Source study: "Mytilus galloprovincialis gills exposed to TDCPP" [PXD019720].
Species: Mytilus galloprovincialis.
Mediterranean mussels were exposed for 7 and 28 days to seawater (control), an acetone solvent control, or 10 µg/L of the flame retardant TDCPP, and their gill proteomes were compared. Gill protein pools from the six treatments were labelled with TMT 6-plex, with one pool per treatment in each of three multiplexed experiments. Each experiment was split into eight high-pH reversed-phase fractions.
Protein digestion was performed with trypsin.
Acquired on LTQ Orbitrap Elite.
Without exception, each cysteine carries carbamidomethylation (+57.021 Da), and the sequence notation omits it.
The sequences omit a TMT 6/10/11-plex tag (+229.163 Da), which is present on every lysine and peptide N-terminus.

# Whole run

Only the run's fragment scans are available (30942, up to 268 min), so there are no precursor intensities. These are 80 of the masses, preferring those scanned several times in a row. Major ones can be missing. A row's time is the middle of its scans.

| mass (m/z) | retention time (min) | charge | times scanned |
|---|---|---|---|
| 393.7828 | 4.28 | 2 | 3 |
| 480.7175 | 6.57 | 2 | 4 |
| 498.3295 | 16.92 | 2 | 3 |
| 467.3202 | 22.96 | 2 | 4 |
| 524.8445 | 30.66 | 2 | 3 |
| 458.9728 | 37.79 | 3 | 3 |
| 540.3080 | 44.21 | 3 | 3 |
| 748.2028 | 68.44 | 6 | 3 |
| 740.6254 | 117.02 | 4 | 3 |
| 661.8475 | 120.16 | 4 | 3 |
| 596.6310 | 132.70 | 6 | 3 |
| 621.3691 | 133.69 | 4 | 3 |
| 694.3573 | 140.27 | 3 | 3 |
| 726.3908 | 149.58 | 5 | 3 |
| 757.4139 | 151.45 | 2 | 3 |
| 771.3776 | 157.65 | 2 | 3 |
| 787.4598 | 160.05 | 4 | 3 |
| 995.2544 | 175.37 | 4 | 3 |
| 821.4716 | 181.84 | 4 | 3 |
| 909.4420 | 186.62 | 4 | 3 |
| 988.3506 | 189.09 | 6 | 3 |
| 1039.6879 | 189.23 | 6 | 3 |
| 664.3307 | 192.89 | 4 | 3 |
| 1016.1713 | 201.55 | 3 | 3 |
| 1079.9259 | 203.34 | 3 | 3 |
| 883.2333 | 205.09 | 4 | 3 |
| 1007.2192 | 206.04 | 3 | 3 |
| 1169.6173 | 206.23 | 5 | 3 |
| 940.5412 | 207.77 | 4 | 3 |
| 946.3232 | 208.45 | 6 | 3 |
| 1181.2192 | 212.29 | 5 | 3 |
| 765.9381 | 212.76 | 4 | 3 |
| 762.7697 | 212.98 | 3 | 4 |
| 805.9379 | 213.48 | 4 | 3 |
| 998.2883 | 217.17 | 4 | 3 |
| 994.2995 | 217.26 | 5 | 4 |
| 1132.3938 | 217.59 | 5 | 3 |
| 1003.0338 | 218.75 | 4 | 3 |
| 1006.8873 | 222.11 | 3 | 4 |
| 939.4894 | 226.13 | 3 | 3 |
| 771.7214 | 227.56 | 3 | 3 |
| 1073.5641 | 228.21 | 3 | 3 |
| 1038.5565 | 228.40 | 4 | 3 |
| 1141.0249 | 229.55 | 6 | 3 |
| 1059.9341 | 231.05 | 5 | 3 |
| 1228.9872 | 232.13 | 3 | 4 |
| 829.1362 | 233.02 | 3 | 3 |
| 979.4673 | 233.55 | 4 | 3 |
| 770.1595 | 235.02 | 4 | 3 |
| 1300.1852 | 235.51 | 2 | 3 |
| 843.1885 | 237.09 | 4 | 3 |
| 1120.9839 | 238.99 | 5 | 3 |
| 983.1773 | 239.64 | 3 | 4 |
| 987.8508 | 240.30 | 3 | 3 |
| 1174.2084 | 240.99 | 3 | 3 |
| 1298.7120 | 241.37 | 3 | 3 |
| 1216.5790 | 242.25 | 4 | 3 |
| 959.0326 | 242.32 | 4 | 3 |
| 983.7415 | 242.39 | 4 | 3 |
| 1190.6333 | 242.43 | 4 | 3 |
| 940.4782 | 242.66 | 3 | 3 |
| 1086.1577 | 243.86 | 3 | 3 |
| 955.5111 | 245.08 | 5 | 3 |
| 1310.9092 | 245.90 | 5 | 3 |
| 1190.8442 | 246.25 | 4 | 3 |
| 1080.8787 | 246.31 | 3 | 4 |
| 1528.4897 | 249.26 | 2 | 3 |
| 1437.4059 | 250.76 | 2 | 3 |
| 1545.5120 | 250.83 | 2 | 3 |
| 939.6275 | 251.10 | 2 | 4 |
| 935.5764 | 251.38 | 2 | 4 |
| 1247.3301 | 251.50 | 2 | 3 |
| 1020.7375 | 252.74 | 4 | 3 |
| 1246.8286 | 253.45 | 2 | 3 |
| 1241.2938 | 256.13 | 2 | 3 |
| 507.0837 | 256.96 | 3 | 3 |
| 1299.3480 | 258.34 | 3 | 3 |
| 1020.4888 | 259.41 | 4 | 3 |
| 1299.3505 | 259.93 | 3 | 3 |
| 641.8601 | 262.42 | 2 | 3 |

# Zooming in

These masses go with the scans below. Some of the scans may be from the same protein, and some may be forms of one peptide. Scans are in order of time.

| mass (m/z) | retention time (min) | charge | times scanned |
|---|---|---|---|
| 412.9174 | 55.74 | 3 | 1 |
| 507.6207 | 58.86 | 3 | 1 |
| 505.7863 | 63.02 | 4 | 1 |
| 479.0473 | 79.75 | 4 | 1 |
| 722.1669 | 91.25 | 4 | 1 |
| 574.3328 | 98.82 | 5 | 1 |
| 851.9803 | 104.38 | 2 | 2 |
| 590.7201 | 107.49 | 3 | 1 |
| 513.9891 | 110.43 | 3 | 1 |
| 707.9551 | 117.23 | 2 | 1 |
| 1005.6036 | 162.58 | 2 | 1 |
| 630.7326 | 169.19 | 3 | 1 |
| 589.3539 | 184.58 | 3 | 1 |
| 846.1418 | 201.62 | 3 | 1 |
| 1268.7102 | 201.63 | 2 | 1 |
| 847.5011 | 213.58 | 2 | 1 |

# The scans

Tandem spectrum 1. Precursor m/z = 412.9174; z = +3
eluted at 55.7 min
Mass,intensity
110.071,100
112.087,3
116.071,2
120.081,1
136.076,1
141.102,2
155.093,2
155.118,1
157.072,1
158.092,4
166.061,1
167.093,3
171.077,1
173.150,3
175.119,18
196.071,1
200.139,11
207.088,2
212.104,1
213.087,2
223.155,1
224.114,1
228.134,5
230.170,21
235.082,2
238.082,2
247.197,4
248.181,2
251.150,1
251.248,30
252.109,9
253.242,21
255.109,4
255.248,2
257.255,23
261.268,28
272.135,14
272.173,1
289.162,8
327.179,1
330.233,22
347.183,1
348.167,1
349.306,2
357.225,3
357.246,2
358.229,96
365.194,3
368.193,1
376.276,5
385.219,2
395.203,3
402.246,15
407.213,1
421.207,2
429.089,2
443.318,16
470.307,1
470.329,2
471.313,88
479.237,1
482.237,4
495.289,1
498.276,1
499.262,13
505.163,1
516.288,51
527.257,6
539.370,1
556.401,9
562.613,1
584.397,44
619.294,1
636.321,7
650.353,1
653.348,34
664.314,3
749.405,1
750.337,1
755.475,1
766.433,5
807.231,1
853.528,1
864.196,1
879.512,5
Assignments:
- Imm-H, 110.071
- Imm-R-NH3, 112.087
- y1-NH3, 158.092
- y1, 175.119
- int. NI-CO, 200.139
- int. LH-CO, 223.155
- int. HN-CO, 224.114
- int. NI, 228.134
- cleaved tag, 230.170
- int. LH, 251.150
- int. HN, 252.109
- y2-NH3, 272.135
- y2, 289.162
- y5^2, 327.179
- a1, 330.233
- b1, 358.229
- int. LHN, 365.194
- y3-NH3, 385.219
- y3, 402.246
- a2, 443.318
- b2, 471.313
- int. HNIN, 479.237
- y4-H2O, 498.276
- y4-NH3, 499.262
- y4, 516.288
- a3, 556.401
- b3, 584.397
- y5-NH3, 636.321
- y5, 653.348
- y6-NH3, 749.405
- y6, 766.433
- y7, 879.512
What it could be:
1) QLLHNINR, 0.99
From: Dynein heavy chain, axonemal (MGAL_10B040134, A0A8B6GK18)

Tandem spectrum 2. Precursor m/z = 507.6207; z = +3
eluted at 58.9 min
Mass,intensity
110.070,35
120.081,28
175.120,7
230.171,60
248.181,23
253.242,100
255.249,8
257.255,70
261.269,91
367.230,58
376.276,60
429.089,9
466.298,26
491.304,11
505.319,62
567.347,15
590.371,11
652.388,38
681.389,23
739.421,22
Assignments:
- Imm-H, 110.070
- Imm-F, 120.081
- cleaved tag, 230.171
- b1, 367.230
- y1, 376.276
- b2, 466.298
- y2, 505.319
- b3, 567.347
- y3, 652.388
- b4, 681.389
- y4, 739.421
What it could be:
1) HVTNTSFEK, 0.99
From: Dynein heavy chain, axonemal (MGAL_10B040134, A0A8B6GK18)

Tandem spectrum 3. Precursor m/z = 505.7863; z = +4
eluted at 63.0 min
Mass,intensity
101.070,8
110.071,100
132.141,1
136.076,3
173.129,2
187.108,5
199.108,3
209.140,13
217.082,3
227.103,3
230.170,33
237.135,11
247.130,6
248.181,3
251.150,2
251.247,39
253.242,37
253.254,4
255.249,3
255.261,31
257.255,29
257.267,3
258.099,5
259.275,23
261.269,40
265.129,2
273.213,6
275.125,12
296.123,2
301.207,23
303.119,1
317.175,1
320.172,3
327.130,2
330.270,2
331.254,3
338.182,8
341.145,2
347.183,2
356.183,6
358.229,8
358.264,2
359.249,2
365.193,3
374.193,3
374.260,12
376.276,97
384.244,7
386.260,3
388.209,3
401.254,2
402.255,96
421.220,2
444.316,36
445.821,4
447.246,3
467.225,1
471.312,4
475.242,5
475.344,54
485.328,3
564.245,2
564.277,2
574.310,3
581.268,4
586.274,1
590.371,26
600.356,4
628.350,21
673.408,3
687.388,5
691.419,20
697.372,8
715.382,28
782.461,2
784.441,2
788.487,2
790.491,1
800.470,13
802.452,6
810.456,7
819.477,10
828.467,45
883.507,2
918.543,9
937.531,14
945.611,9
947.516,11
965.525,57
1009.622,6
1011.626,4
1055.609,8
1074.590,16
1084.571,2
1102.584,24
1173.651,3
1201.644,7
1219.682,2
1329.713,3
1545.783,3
Assignments:
- Imm-Q, 101.070
- Imm-H, 110.071
- int. TP, 199.108
- int. HV-CO, 209.140
- int. ES, 217.082
- int. PE, 227.103
- cleaved tag, 230.170
- int. HV, 237.135
- int. HH-CO, 247.130
- int. LH, 251.150
- a1, 273.213
- int. HH, 275.125
- b1, 301.207
- int. SLH-H2O, 320.172
- int. SLH, 338.182
- y1-H2O, 358.264
- y1-NH3, 359.249
- int. HVQ, 365.193
- int. HHV, 374.193
- a2, 374.260
- y1, 376.276
- b2-H2O, 384.244
- int. LHH, 388.209
- b2, 402.255
- int. ESLH, 467.225
- a3, 471.312
- int. SLHH, 475.242
- y2, 475.344
- int. PESLH, 564.277
- y3, 590.371
- a4, 600.356
- b4, 628.350
- y4-H2O, 673.408
- a5, 687.388
- y4, 691.419
- b5-H2O, 697.372
- b5, 715.382
- a6, 800.470
- y5-NH3, 802.452
- b6-H2O, 810.456
- y5, 819.477
- b6, 828.467
- y6, 918.543
- a7, 937.531
- b7-H2O, 947.516
- b7, 965.525
- y7, 1055.609
- a8, 1074.590
- b8-H2O, 1084.571
- b8, 1102.584
- a9, 1173.651
- b9, 1201.644
- b10, 1329.713
- b12, 1545.783
What it could be:
1) ATPESLHHVQTDVK, 0.99
From: Thymosin beta (MGAL_10B004180, A0A8B6DFA7)

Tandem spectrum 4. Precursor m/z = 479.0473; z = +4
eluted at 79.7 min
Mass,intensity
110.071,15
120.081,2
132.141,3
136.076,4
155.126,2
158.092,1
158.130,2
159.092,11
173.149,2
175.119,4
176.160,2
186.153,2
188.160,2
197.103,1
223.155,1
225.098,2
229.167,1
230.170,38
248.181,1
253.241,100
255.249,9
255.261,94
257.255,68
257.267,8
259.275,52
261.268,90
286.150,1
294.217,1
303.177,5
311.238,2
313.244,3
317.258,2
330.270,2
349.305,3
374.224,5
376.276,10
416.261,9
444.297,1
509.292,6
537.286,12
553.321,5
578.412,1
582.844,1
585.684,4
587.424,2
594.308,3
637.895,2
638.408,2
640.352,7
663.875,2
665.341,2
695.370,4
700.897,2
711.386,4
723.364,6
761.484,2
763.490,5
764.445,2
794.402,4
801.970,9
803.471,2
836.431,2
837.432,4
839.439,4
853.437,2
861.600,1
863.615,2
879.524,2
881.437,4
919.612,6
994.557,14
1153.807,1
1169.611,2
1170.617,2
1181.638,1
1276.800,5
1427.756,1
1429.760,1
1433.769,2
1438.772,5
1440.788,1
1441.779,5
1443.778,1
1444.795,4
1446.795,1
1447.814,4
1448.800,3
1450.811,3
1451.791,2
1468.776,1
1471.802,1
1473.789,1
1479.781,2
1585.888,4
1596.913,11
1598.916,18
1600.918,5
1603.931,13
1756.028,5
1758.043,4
Assignments:
- Imm-Y, 136.076
- Imm-W, 159.092
- cleaved tag, 230.170
- b1^2, 294.217
- y1, 376.276
- b1, 587.424
- y6^2, 663.875
- b3, 879.524
- y3, 919.612
- b4, 994.557
What it could be:
1) KYEDWKK, 0.90
From: protein-disulfide reductase (MGAL_10B069306, A0A8B6C4N8)

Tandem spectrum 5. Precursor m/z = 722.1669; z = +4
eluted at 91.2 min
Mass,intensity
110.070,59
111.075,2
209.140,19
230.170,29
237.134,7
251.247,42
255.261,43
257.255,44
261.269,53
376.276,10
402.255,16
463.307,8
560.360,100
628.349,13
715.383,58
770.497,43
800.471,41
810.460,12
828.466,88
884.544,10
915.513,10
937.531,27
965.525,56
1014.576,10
Against scan 3, the neutral mass is about 865.52 Da heavier. Shared peaks include scan 3's b2, b4, b5, b6, b7 and y1.
Assignments:
- Imm-H, 110.070
- Imm-H iso1, 111.075
- int. HV-CO, 209.140
- cleaved tag, 230.170
- int. HV, 237.134
- y1, 376.276
- b2, 402.255
- y2, 463.307
- y3, 560.360
- b4, 628.349
- b5, 715.383
- y5, 770.497
- a6, 800.471
- b6-H2O, 810.460
- b6, 828.466
- y6, 884.544
- a7, 937.531
- b7, 965.525
What it could be:
1) ATPESLHHVQTDVKNPLPSK, 0.99
From: Thymosin beta (MGAL_10B004180, A0A8B6DFA7)

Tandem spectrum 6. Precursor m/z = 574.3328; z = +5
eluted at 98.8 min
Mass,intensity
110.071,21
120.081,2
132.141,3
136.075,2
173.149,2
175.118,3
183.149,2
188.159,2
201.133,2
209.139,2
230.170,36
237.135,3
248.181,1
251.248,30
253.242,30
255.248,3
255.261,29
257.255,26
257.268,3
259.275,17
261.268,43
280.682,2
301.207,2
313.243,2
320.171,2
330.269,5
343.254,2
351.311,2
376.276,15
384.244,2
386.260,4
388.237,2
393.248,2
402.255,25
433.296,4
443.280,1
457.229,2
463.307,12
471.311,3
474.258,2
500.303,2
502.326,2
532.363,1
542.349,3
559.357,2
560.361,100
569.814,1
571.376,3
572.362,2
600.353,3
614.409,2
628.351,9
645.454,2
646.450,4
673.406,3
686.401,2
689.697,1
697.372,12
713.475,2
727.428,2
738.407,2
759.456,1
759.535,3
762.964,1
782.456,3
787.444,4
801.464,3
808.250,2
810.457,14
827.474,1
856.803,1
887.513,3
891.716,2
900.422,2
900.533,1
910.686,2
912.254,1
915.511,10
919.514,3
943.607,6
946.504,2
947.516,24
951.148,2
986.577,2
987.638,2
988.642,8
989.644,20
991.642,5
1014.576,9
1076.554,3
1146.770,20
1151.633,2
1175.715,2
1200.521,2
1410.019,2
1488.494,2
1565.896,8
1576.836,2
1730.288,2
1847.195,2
Assignments:
- Imm-H, 110.071
- cleaved tag, 230.170
- y3^2, 280.682
- b1, 301.207
- int. S(-18.01)LH, 320.171
- y1, 376.276
- b2-H2O, 384.244
- b2, 402.255
- int. S(-18.01)LHH, 457.229
- y2, 463.307
- a3, 471.311
- b7^2, 474.258
- y3-H2O, 542.349
- y3, 560.361
- int. VKN, 571.376
- int. DVK, 572.362
- a4, 600.353
- b4, 628.351
- int. TDVK, 673.406
- int. DVKN, 686.401
- b5, 697.372
- a6, 782.456
- b6, 810.457
- a7, 919.514
- b7, 947.516
What it could be:
1) ATPES(-18.01)LHHVQTDVKNPLPSK, 0.40
2) something else, 0.60
From: Thymosin beta (MGAL_10B004180, A0A8B6DFA7), if the peptide is right

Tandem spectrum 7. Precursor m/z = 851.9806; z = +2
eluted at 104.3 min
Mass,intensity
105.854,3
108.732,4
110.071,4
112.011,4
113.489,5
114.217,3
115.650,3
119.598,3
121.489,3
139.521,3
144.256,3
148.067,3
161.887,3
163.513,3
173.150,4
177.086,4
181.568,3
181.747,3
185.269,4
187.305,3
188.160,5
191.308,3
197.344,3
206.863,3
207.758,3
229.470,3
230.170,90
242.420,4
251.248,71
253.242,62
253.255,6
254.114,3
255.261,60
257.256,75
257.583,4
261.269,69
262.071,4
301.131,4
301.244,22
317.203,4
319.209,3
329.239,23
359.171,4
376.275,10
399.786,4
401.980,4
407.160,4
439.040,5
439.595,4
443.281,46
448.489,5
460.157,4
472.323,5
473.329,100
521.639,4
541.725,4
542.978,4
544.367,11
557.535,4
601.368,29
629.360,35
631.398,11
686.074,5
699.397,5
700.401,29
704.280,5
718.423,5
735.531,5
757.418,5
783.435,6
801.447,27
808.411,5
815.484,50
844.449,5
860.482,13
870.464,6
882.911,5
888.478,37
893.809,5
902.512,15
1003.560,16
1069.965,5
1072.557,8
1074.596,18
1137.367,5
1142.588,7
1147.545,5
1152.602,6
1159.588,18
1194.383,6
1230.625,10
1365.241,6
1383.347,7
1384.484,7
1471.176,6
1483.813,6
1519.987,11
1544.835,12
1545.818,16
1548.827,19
Assignments:
- cleaved tag, 230.170
- int. NW, 301.131
- a1, 301.244
- b1, 329.239
- int. WAT, 359.171
- y1, 376.275
- b2, 443.281
- y2, 473.329
- y3, 544.367
- a3, 601.368
- b3, 629.360
- y4, 631.398
- b4, 700.401
- y5, 718.423
- b5-H2O, 783.435
- b5, 801.447
- y6, 815.484
- a6, 860.482
- b6-H2O, 870.464
- b6, 888.478
- y7, 902.512
- y8, 1003.560
- b8, 1072.557
- y9, 1074.596
- b9, 1159.588
- b10, 1230.625
What it could be:
1) VNWATSPSSAPK, 0.99
From: Nucleolysin TIA-1/TIAR (MGAL_10B070940, A0A8B6E3L4)

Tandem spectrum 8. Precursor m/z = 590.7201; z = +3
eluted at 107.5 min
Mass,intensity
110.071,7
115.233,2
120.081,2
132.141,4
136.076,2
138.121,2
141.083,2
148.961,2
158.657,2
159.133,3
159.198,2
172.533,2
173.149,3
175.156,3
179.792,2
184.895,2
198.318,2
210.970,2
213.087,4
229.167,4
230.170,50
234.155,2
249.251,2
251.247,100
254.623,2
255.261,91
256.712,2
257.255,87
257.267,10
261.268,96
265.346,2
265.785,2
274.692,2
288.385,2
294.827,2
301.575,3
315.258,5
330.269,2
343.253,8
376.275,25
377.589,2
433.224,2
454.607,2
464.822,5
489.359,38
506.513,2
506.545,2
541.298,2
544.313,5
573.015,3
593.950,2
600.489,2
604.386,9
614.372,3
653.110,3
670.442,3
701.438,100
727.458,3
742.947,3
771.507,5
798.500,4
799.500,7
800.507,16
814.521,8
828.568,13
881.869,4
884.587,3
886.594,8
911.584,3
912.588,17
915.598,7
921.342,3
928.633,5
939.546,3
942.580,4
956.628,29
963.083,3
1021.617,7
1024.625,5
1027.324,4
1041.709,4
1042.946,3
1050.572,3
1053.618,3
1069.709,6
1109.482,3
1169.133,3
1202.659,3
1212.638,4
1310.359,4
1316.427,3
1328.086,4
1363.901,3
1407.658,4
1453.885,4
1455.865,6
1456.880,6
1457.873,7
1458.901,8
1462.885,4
Assignments:
- cleaved tag, 230.170
- a1, 315.258
- b1, 343.253
- y1, 376.275
- y2, 489.359
- y3, 604.386
- y4, 701.438
- y5, 814.521
- b3, 828.568
- a4, 928.633
- y6, 942.580
- b4, 956.628
- y7-NH3, 1053.618
- b5, 1069.709
What it could be:
1) LKQQIPDIK, 0.95
From: Prefoldin subunit 3 (MGAL_10B048039, A0A8B6GC26)

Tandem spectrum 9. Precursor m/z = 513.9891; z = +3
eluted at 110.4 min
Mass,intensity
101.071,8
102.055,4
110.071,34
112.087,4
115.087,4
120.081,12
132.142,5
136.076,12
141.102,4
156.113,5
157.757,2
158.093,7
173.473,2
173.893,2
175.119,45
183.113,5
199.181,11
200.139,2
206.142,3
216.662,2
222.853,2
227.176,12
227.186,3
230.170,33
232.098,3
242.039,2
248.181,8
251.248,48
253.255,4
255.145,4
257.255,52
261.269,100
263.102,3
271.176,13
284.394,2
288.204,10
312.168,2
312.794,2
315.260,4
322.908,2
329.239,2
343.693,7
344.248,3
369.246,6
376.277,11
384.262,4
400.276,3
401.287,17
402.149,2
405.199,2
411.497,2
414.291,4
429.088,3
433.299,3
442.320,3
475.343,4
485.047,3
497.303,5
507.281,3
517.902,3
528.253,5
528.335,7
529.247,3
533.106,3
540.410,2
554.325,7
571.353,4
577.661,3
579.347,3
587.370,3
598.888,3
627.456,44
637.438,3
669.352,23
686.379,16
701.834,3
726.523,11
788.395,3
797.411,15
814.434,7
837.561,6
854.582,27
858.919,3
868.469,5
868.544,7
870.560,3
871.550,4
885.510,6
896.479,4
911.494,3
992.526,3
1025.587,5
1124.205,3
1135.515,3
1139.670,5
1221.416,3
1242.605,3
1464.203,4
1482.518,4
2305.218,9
Assignments:
- Imm-Q, 101.071
- Imm-R-NH3, 112.087
- y1-NH3, 158.093
- y1, 175.119
- cleaved tag, 230.170
- y2-NH3, 271.176
- y2, 288.204
- b4^2, 343.693
- y3-NH3, 384.262
- y3, 401.287
- b2-NH3, 497.303
- b3-NH3, 554.325
- b3, 571.353
- y5, 627.456
- b4-NH3, 669.352
- b4, 686.379
- y6, 726.523
- b5-NH3, 797.411
- b5, 814.434
- y7-NH3, 837.561
- y7, 854.582
- b6-NH3, 896.479
- b8, 1139.670
What it could be:
1) RQGDQVLLILR, 0.99
From: Uncharacterized protein (MGAL_10B064201, A0A8B6GK39)

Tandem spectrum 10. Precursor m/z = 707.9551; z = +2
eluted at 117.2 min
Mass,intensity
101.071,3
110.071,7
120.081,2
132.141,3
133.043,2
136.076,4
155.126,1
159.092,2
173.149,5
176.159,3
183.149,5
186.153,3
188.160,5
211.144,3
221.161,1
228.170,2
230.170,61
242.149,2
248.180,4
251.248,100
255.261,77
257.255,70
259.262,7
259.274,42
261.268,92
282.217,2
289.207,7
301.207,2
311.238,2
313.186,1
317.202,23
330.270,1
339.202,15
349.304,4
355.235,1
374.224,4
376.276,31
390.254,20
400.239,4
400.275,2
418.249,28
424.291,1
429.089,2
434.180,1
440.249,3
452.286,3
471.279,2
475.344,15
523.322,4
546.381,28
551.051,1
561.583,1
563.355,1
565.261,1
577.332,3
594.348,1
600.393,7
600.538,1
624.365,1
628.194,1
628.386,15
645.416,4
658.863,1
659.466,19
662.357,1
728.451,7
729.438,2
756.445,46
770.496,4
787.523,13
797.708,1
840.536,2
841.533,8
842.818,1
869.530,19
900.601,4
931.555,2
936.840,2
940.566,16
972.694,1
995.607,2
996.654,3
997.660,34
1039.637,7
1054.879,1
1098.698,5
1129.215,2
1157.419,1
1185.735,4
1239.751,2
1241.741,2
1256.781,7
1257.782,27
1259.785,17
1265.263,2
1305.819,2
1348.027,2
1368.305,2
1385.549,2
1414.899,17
Assignments:
- Imm-Q, 101.071
- cleaved tag, 230.170
- a1, 289.207
- int. QIA, 313.186
- b1, 317.202
- int. PLQ, 339.202
- int. LQI, 355.235
- y1, 376.276
- a2, 390.254
- b2-H2O, 400.239
- b2, 418.249
- int. TPLQ, 440.249
- int. PLQI, 452.286
- y2, 475.344
- int. PLQIA, 523.322
- y3, 546.381
- a4, 600.393
- b4, 628.386
- y4, 659.466
- a5, 728.451
- b5, 756.445
- y5-NH3, 770.496
- y5, 787.523
- a6, 841.533
- b6, 869.530
- y6, 900.601
- b7, 940.566
- y7, 997.660
- b8, 1039.637
- y8, 1098.698
- parent, 1414.899
What it could be:
1) STPLQIAVK, 0.99
From: RING-type E3 ubiquitin transferase (MGAL_10B063918, A0A8B6CCB1)

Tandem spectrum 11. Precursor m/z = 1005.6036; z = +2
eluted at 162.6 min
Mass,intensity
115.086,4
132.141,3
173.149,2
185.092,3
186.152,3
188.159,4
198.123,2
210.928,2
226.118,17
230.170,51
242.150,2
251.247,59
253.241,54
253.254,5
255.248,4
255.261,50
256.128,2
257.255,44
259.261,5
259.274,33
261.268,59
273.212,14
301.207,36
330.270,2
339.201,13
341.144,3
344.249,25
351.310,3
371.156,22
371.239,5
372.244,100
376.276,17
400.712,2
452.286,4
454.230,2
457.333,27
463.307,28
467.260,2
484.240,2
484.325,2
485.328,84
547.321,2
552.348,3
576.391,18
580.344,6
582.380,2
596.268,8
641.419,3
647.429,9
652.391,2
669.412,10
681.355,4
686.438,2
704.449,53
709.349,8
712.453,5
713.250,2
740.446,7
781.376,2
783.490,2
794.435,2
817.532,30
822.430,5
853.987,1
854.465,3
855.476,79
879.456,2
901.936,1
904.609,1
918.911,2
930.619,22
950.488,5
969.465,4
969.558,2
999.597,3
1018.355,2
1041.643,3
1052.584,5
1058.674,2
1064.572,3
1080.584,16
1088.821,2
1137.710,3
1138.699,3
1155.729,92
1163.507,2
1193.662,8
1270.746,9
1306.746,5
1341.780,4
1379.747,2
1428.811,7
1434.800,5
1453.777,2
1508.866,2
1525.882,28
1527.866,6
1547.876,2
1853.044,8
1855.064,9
Assignments:
- int. PS, 185.092
- int. PQ-CO, 198.123
- int. PQ, 226.118
- cleaved tag, 230.170
- int. QL, 242.150
- int. PSA, 256.128
- a1, 273.212
- b1, 301.207
- int. PQL, 339.201
- int. DPQ, 341.144
- a2, 344.249
- int. PSAD, 371.156
- b2, 372.244
- y1, 376.276
- int. PQLL, 452.286
- int. DPQL, 454.230
- a3, 457.333
- y2, 463.307
- b3, 485.328
- y3, 576.391
- int. PQLLGA, 580.344
- b4, 582.380
- int. PSADPQ, 596.268
- a5, 641.419
- y4, 647.429
- b5, 669.412
- y5-H2O, 686.438
- y5, 704.449
- a6, 712.453
- b6, 740.446
- y6, 817.532
- b7, 855.476
- y7, 930.619
- y8-NH3, 1041.643
- y8, 1058.674
- b9, 1080.584
- y9-H2O, 1137.710
- y9-NH3, 1138.699
- y9, 1155.729
- b10, 1193.662
- y10, 1270.746
- b11, 1306.746
- y11, 1341.780
- y12, 1428.811
- b13, 1434.800
- y13, 1525.882
What it could be:
1) AALPSADPQLLGAISK, 0.99
From: Thymosin beta (MGAL_10B004180, A0A8B6DFA7)

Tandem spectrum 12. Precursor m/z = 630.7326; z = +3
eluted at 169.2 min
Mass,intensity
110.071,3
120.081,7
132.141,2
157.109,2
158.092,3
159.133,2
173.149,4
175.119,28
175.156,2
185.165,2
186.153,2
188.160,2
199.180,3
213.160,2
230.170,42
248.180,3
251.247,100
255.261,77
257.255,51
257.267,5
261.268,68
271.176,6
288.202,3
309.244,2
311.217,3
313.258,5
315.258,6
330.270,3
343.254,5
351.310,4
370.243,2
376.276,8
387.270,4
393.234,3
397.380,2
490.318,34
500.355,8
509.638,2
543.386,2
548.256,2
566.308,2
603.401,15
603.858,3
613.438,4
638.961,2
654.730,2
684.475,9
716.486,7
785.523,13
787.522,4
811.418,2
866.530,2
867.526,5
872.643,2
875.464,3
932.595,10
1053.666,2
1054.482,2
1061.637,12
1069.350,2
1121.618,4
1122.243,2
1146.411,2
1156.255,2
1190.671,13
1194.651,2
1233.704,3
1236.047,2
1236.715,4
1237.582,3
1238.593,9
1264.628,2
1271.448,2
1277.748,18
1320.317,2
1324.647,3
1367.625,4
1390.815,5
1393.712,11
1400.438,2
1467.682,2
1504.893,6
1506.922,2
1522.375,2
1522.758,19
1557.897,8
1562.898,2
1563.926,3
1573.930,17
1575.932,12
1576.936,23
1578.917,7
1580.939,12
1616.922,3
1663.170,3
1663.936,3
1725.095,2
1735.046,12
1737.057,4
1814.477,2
Assignments:
- Imm-F, 120.081
- y1-H2O, 157.109
- y1-NH3, 158.092
- y1, 175.119
- cleaved tag, 230.170
- y2-NH3, 271.176
- y2, 288.202
- a1, 315.258
- b1, 343.254
- y3-NH3, 370.243
- y3, 387.270
- y4, 500.355
- b6^2, 603.858
- y5, 613.438
- y6, 684.475
- y7, 785.523
- y8, 932.595
- y9, 1061.637
- y10, 1190.671
- b7, 1277.748
What it could be:
1) LKEEFTAIIVLR, 0.99
From: RING-type E3 ubiquitin transferase (MGAL_10B063918, A0A8B6CCB1)

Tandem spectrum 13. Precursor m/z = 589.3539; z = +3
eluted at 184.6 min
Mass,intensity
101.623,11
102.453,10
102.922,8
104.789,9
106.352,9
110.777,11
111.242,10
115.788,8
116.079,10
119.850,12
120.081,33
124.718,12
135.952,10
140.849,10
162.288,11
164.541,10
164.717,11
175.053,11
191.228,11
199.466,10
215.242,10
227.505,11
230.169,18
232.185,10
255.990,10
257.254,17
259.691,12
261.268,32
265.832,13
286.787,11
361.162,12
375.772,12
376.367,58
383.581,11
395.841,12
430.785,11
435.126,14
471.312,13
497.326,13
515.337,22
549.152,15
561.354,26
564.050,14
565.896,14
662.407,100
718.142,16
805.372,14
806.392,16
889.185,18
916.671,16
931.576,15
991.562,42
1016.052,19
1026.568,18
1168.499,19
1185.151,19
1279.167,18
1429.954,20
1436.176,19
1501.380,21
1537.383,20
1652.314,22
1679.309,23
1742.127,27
Assignments:
- Imm-F, 120.081
- cleaved tag, 230.169
- b3-H2O, 497.326
- b3, 515.337
- y3, 561.354
- b4, 662.407
- b7, 991.562
What it could be:
1) ALTFITDITNAK, 0.90
From: Dynein heavy chain, axonemal (MGAL_10B040134, A0A8B6GK18)

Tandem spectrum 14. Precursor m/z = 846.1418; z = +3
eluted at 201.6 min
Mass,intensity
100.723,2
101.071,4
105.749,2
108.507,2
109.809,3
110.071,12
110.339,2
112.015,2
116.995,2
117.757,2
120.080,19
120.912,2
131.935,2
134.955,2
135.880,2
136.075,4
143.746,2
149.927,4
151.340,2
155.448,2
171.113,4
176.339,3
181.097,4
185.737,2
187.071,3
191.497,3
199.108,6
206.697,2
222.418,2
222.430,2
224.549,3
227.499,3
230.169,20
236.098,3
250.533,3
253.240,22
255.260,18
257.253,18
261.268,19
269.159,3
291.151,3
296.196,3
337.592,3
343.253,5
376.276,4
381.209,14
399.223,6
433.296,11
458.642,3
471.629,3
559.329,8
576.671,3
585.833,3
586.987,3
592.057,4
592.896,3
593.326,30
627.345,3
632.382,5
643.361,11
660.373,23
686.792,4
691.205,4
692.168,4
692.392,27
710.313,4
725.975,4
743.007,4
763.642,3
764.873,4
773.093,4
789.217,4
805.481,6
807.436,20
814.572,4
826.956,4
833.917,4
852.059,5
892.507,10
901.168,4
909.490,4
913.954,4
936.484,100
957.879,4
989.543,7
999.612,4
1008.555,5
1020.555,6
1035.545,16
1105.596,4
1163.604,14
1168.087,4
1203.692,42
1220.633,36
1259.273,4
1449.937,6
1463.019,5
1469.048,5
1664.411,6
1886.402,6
Assignments:
- Imm-Q, 101.071
- Imm-F, 120.080
- int. GI, 171.113
- int. PT-H2O, 181.097
- int. PT, 199.108
- cleaved tag, 230.169
- b1, 343.253
- y1, 376.276
- int. PTLS, 399.223
- y2, 433.296
- b3, 559.329
- y3, 593.326
- a4, 632.382
- b4, 660.373
- y4, 692.392
- y5, 805.481
- b5, 807.436
- y6, 892.507
- b6, 936.484
- y16^2, 989.543
- b7, 1035.545
- b8, 1163.604
- y9, 1203.692
- b9, 1220.633
What it could be:
1) LSETFEVQGIPTLSIVCGK, 0.99
From: protein-disulfide reductase (MGAL_10B069306, A0A8B6C4N8)

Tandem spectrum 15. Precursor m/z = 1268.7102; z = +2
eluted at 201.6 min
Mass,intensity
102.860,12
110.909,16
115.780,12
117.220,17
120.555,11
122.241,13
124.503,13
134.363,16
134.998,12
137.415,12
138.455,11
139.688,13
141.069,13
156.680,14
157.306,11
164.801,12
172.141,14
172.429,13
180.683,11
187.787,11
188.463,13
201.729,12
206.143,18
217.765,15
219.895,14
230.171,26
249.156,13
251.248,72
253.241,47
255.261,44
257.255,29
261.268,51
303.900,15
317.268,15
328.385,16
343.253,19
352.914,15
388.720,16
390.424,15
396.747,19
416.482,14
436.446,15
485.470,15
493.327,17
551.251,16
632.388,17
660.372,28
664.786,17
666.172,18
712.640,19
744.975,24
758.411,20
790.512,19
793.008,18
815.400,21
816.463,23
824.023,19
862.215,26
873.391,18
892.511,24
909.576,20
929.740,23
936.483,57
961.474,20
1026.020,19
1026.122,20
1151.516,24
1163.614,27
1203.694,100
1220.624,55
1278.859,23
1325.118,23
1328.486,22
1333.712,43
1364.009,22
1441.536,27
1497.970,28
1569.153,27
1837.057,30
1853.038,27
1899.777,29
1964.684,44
The same neutral mass as scan 14, in a different charge state and at about the same time. Shared peaks include that scan's b1, b4, b6, b8, b9, y6 and y9.
Assignments:
- cleaved tag, 230.171
- b1, 343.253
- b4, 660.372
- y6, 892.511
- b6, 936.483
- b8, 1163.614
- y9, 1203.694
- b9, 1220.624
- b10, 1333.712
What it could be:
1) LSETFEVQGIPTLSIVCGK, 0.90
From: protein-disulfide reductase (MGAL_10B069306, A0A8B6C4N8)

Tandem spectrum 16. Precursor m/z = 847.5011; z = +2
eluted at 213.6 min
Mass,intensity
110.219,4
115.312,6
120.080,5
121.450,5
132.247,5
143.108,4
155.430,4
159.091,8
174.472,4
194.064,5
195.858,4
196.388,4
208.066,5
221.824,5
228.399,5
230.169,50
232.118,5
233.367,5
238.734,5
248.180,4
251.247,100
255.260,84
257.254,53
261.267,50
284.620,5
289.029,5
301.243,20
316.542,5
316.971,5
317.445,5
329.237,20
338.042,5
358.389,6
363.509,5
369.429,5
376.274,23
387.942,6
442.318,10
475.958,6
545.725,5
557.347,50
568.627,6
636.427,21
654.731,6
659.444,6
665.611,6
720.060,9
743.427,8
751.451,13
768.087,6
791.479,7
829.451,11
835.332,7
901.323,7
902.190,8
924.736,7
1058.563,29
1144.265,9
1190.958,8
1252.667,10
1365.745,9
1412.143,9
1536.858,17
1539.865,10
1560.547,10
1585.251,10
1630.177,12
Assignments:
- Imm-F, 120.080
- Imm-W, 159.091
- cleaved tag, 230.169
- a1, 301.243
- b1, 329.237
- y1, 376.274
- b2, 442.318
- b3, 557.347
- y3, 636.427
- b4, 743.427
- y4, 751.451
- b7, 1058.563
- y8, 1252.667
- y9, 1365.745
What it could be:
1) VIDWSIDFLK, 0.99
From: Dynein heavy chain, axonemal (MGAL_10B040134, A0A8B6GK18)

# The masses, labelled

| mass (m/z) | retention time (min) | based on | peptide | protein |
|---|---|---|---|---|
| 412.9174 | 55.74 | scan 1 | QLLHNINR | Dynein heavy chain, axonemal (A0A8B6GK18) |
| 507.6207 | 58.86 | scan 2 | HVTNTSFEK | Dynein heavy chain, axonemal (A0A8B6GK18) |
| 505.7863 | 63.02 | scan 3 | ATPESLHHVQTDVK | Thymosin beta (A0A8B6DFA7) |
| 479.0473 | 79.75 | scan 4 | KYEDWKK | protein-disulfide reductase (A0A8B6C4N8) |
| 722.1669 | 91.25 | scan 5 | ATPESLHHVQTDVKNPLPSK | Thymosin beta (A0A8B6DFA7) |
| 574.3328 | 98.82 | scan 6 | ATPES(-18.01)LHHVQTDVKNPLPSK (only a guess) | Thymosin beta (A0A8B6DFA7), if the peptide is right |
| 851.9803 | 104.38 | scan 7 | VNWATSPSSAPK | Nucleolysin TIA-1/TIAR (A0A8B6E3L4) |
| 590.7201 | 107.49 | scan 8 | LKQQIPDIK | Prefoldin subunit 3 (A0A8B6GC26) |
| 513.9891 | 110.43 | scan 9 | RQGDQVLLILR | Uncharacterized protein (A0A8B6GK39) |
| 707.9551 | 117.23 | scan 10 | STPLQIAVK | RING-type E3 ubiquitin transferase (A0A8B6CCB1) |
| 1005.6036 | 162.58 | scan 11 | AALPSADPQLLGAISK | Thymosin beta (A0A8B6DFA7) |
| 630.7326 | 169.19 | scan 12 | LKEEFTAIIVLR | RING-type E3 ubiquitin transferase (A0A8B6CCB1) |
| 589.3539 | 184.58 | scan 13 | ALTFITDITNAK | Dynein heavy chain, axonemal (A0A8B6GK18) |
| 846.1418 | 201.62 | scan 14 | LSETFEVQGIPTLSIVCGK | protein-disulfide reductase (A0A8B6C4N8) |
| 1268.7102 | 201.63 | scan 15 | LSETFEVQGIPTLSIVCGK | protein-disulfide reductase (A0A8B6C4N8) |
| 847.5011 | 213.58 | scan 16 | VIDWSIDFLK | Dynein heavy chain, axonemal (A0A8B6GK18) |

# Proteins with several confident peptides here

- Scans 1, 2, 13 and 16: 4 peptides of Dynein heavy chain, axonemal (MGAL_10B040134, A0A8B6GK18). These scans cover residues 481-488, 3014-3022, 3408-3417 and 3777-3788 of its 5247 residues.
- Scans 3, 5 and 11: 3 peptides of Thymosin beta (MGAL_10B004180, A0A8B6DFA7). These scans cover residues 5-40 of its 240 residues. Scan 6 may belong here too.
- Scans 4, 14 and 15: 2 peptides of protein-disulfide reductase (MGAL_10B069306, A0A8B6C4N8). These scans cover residues 101-119 and 198-204 of its 459 residues.
- Scans 10 and 12: 2 peptides of RING-type E3 ubiquitin transferase (MGAL_10B063918, A0A8B6CCB1). These scans cover residues 971-979 and 1245-1256 of its 1340 residues.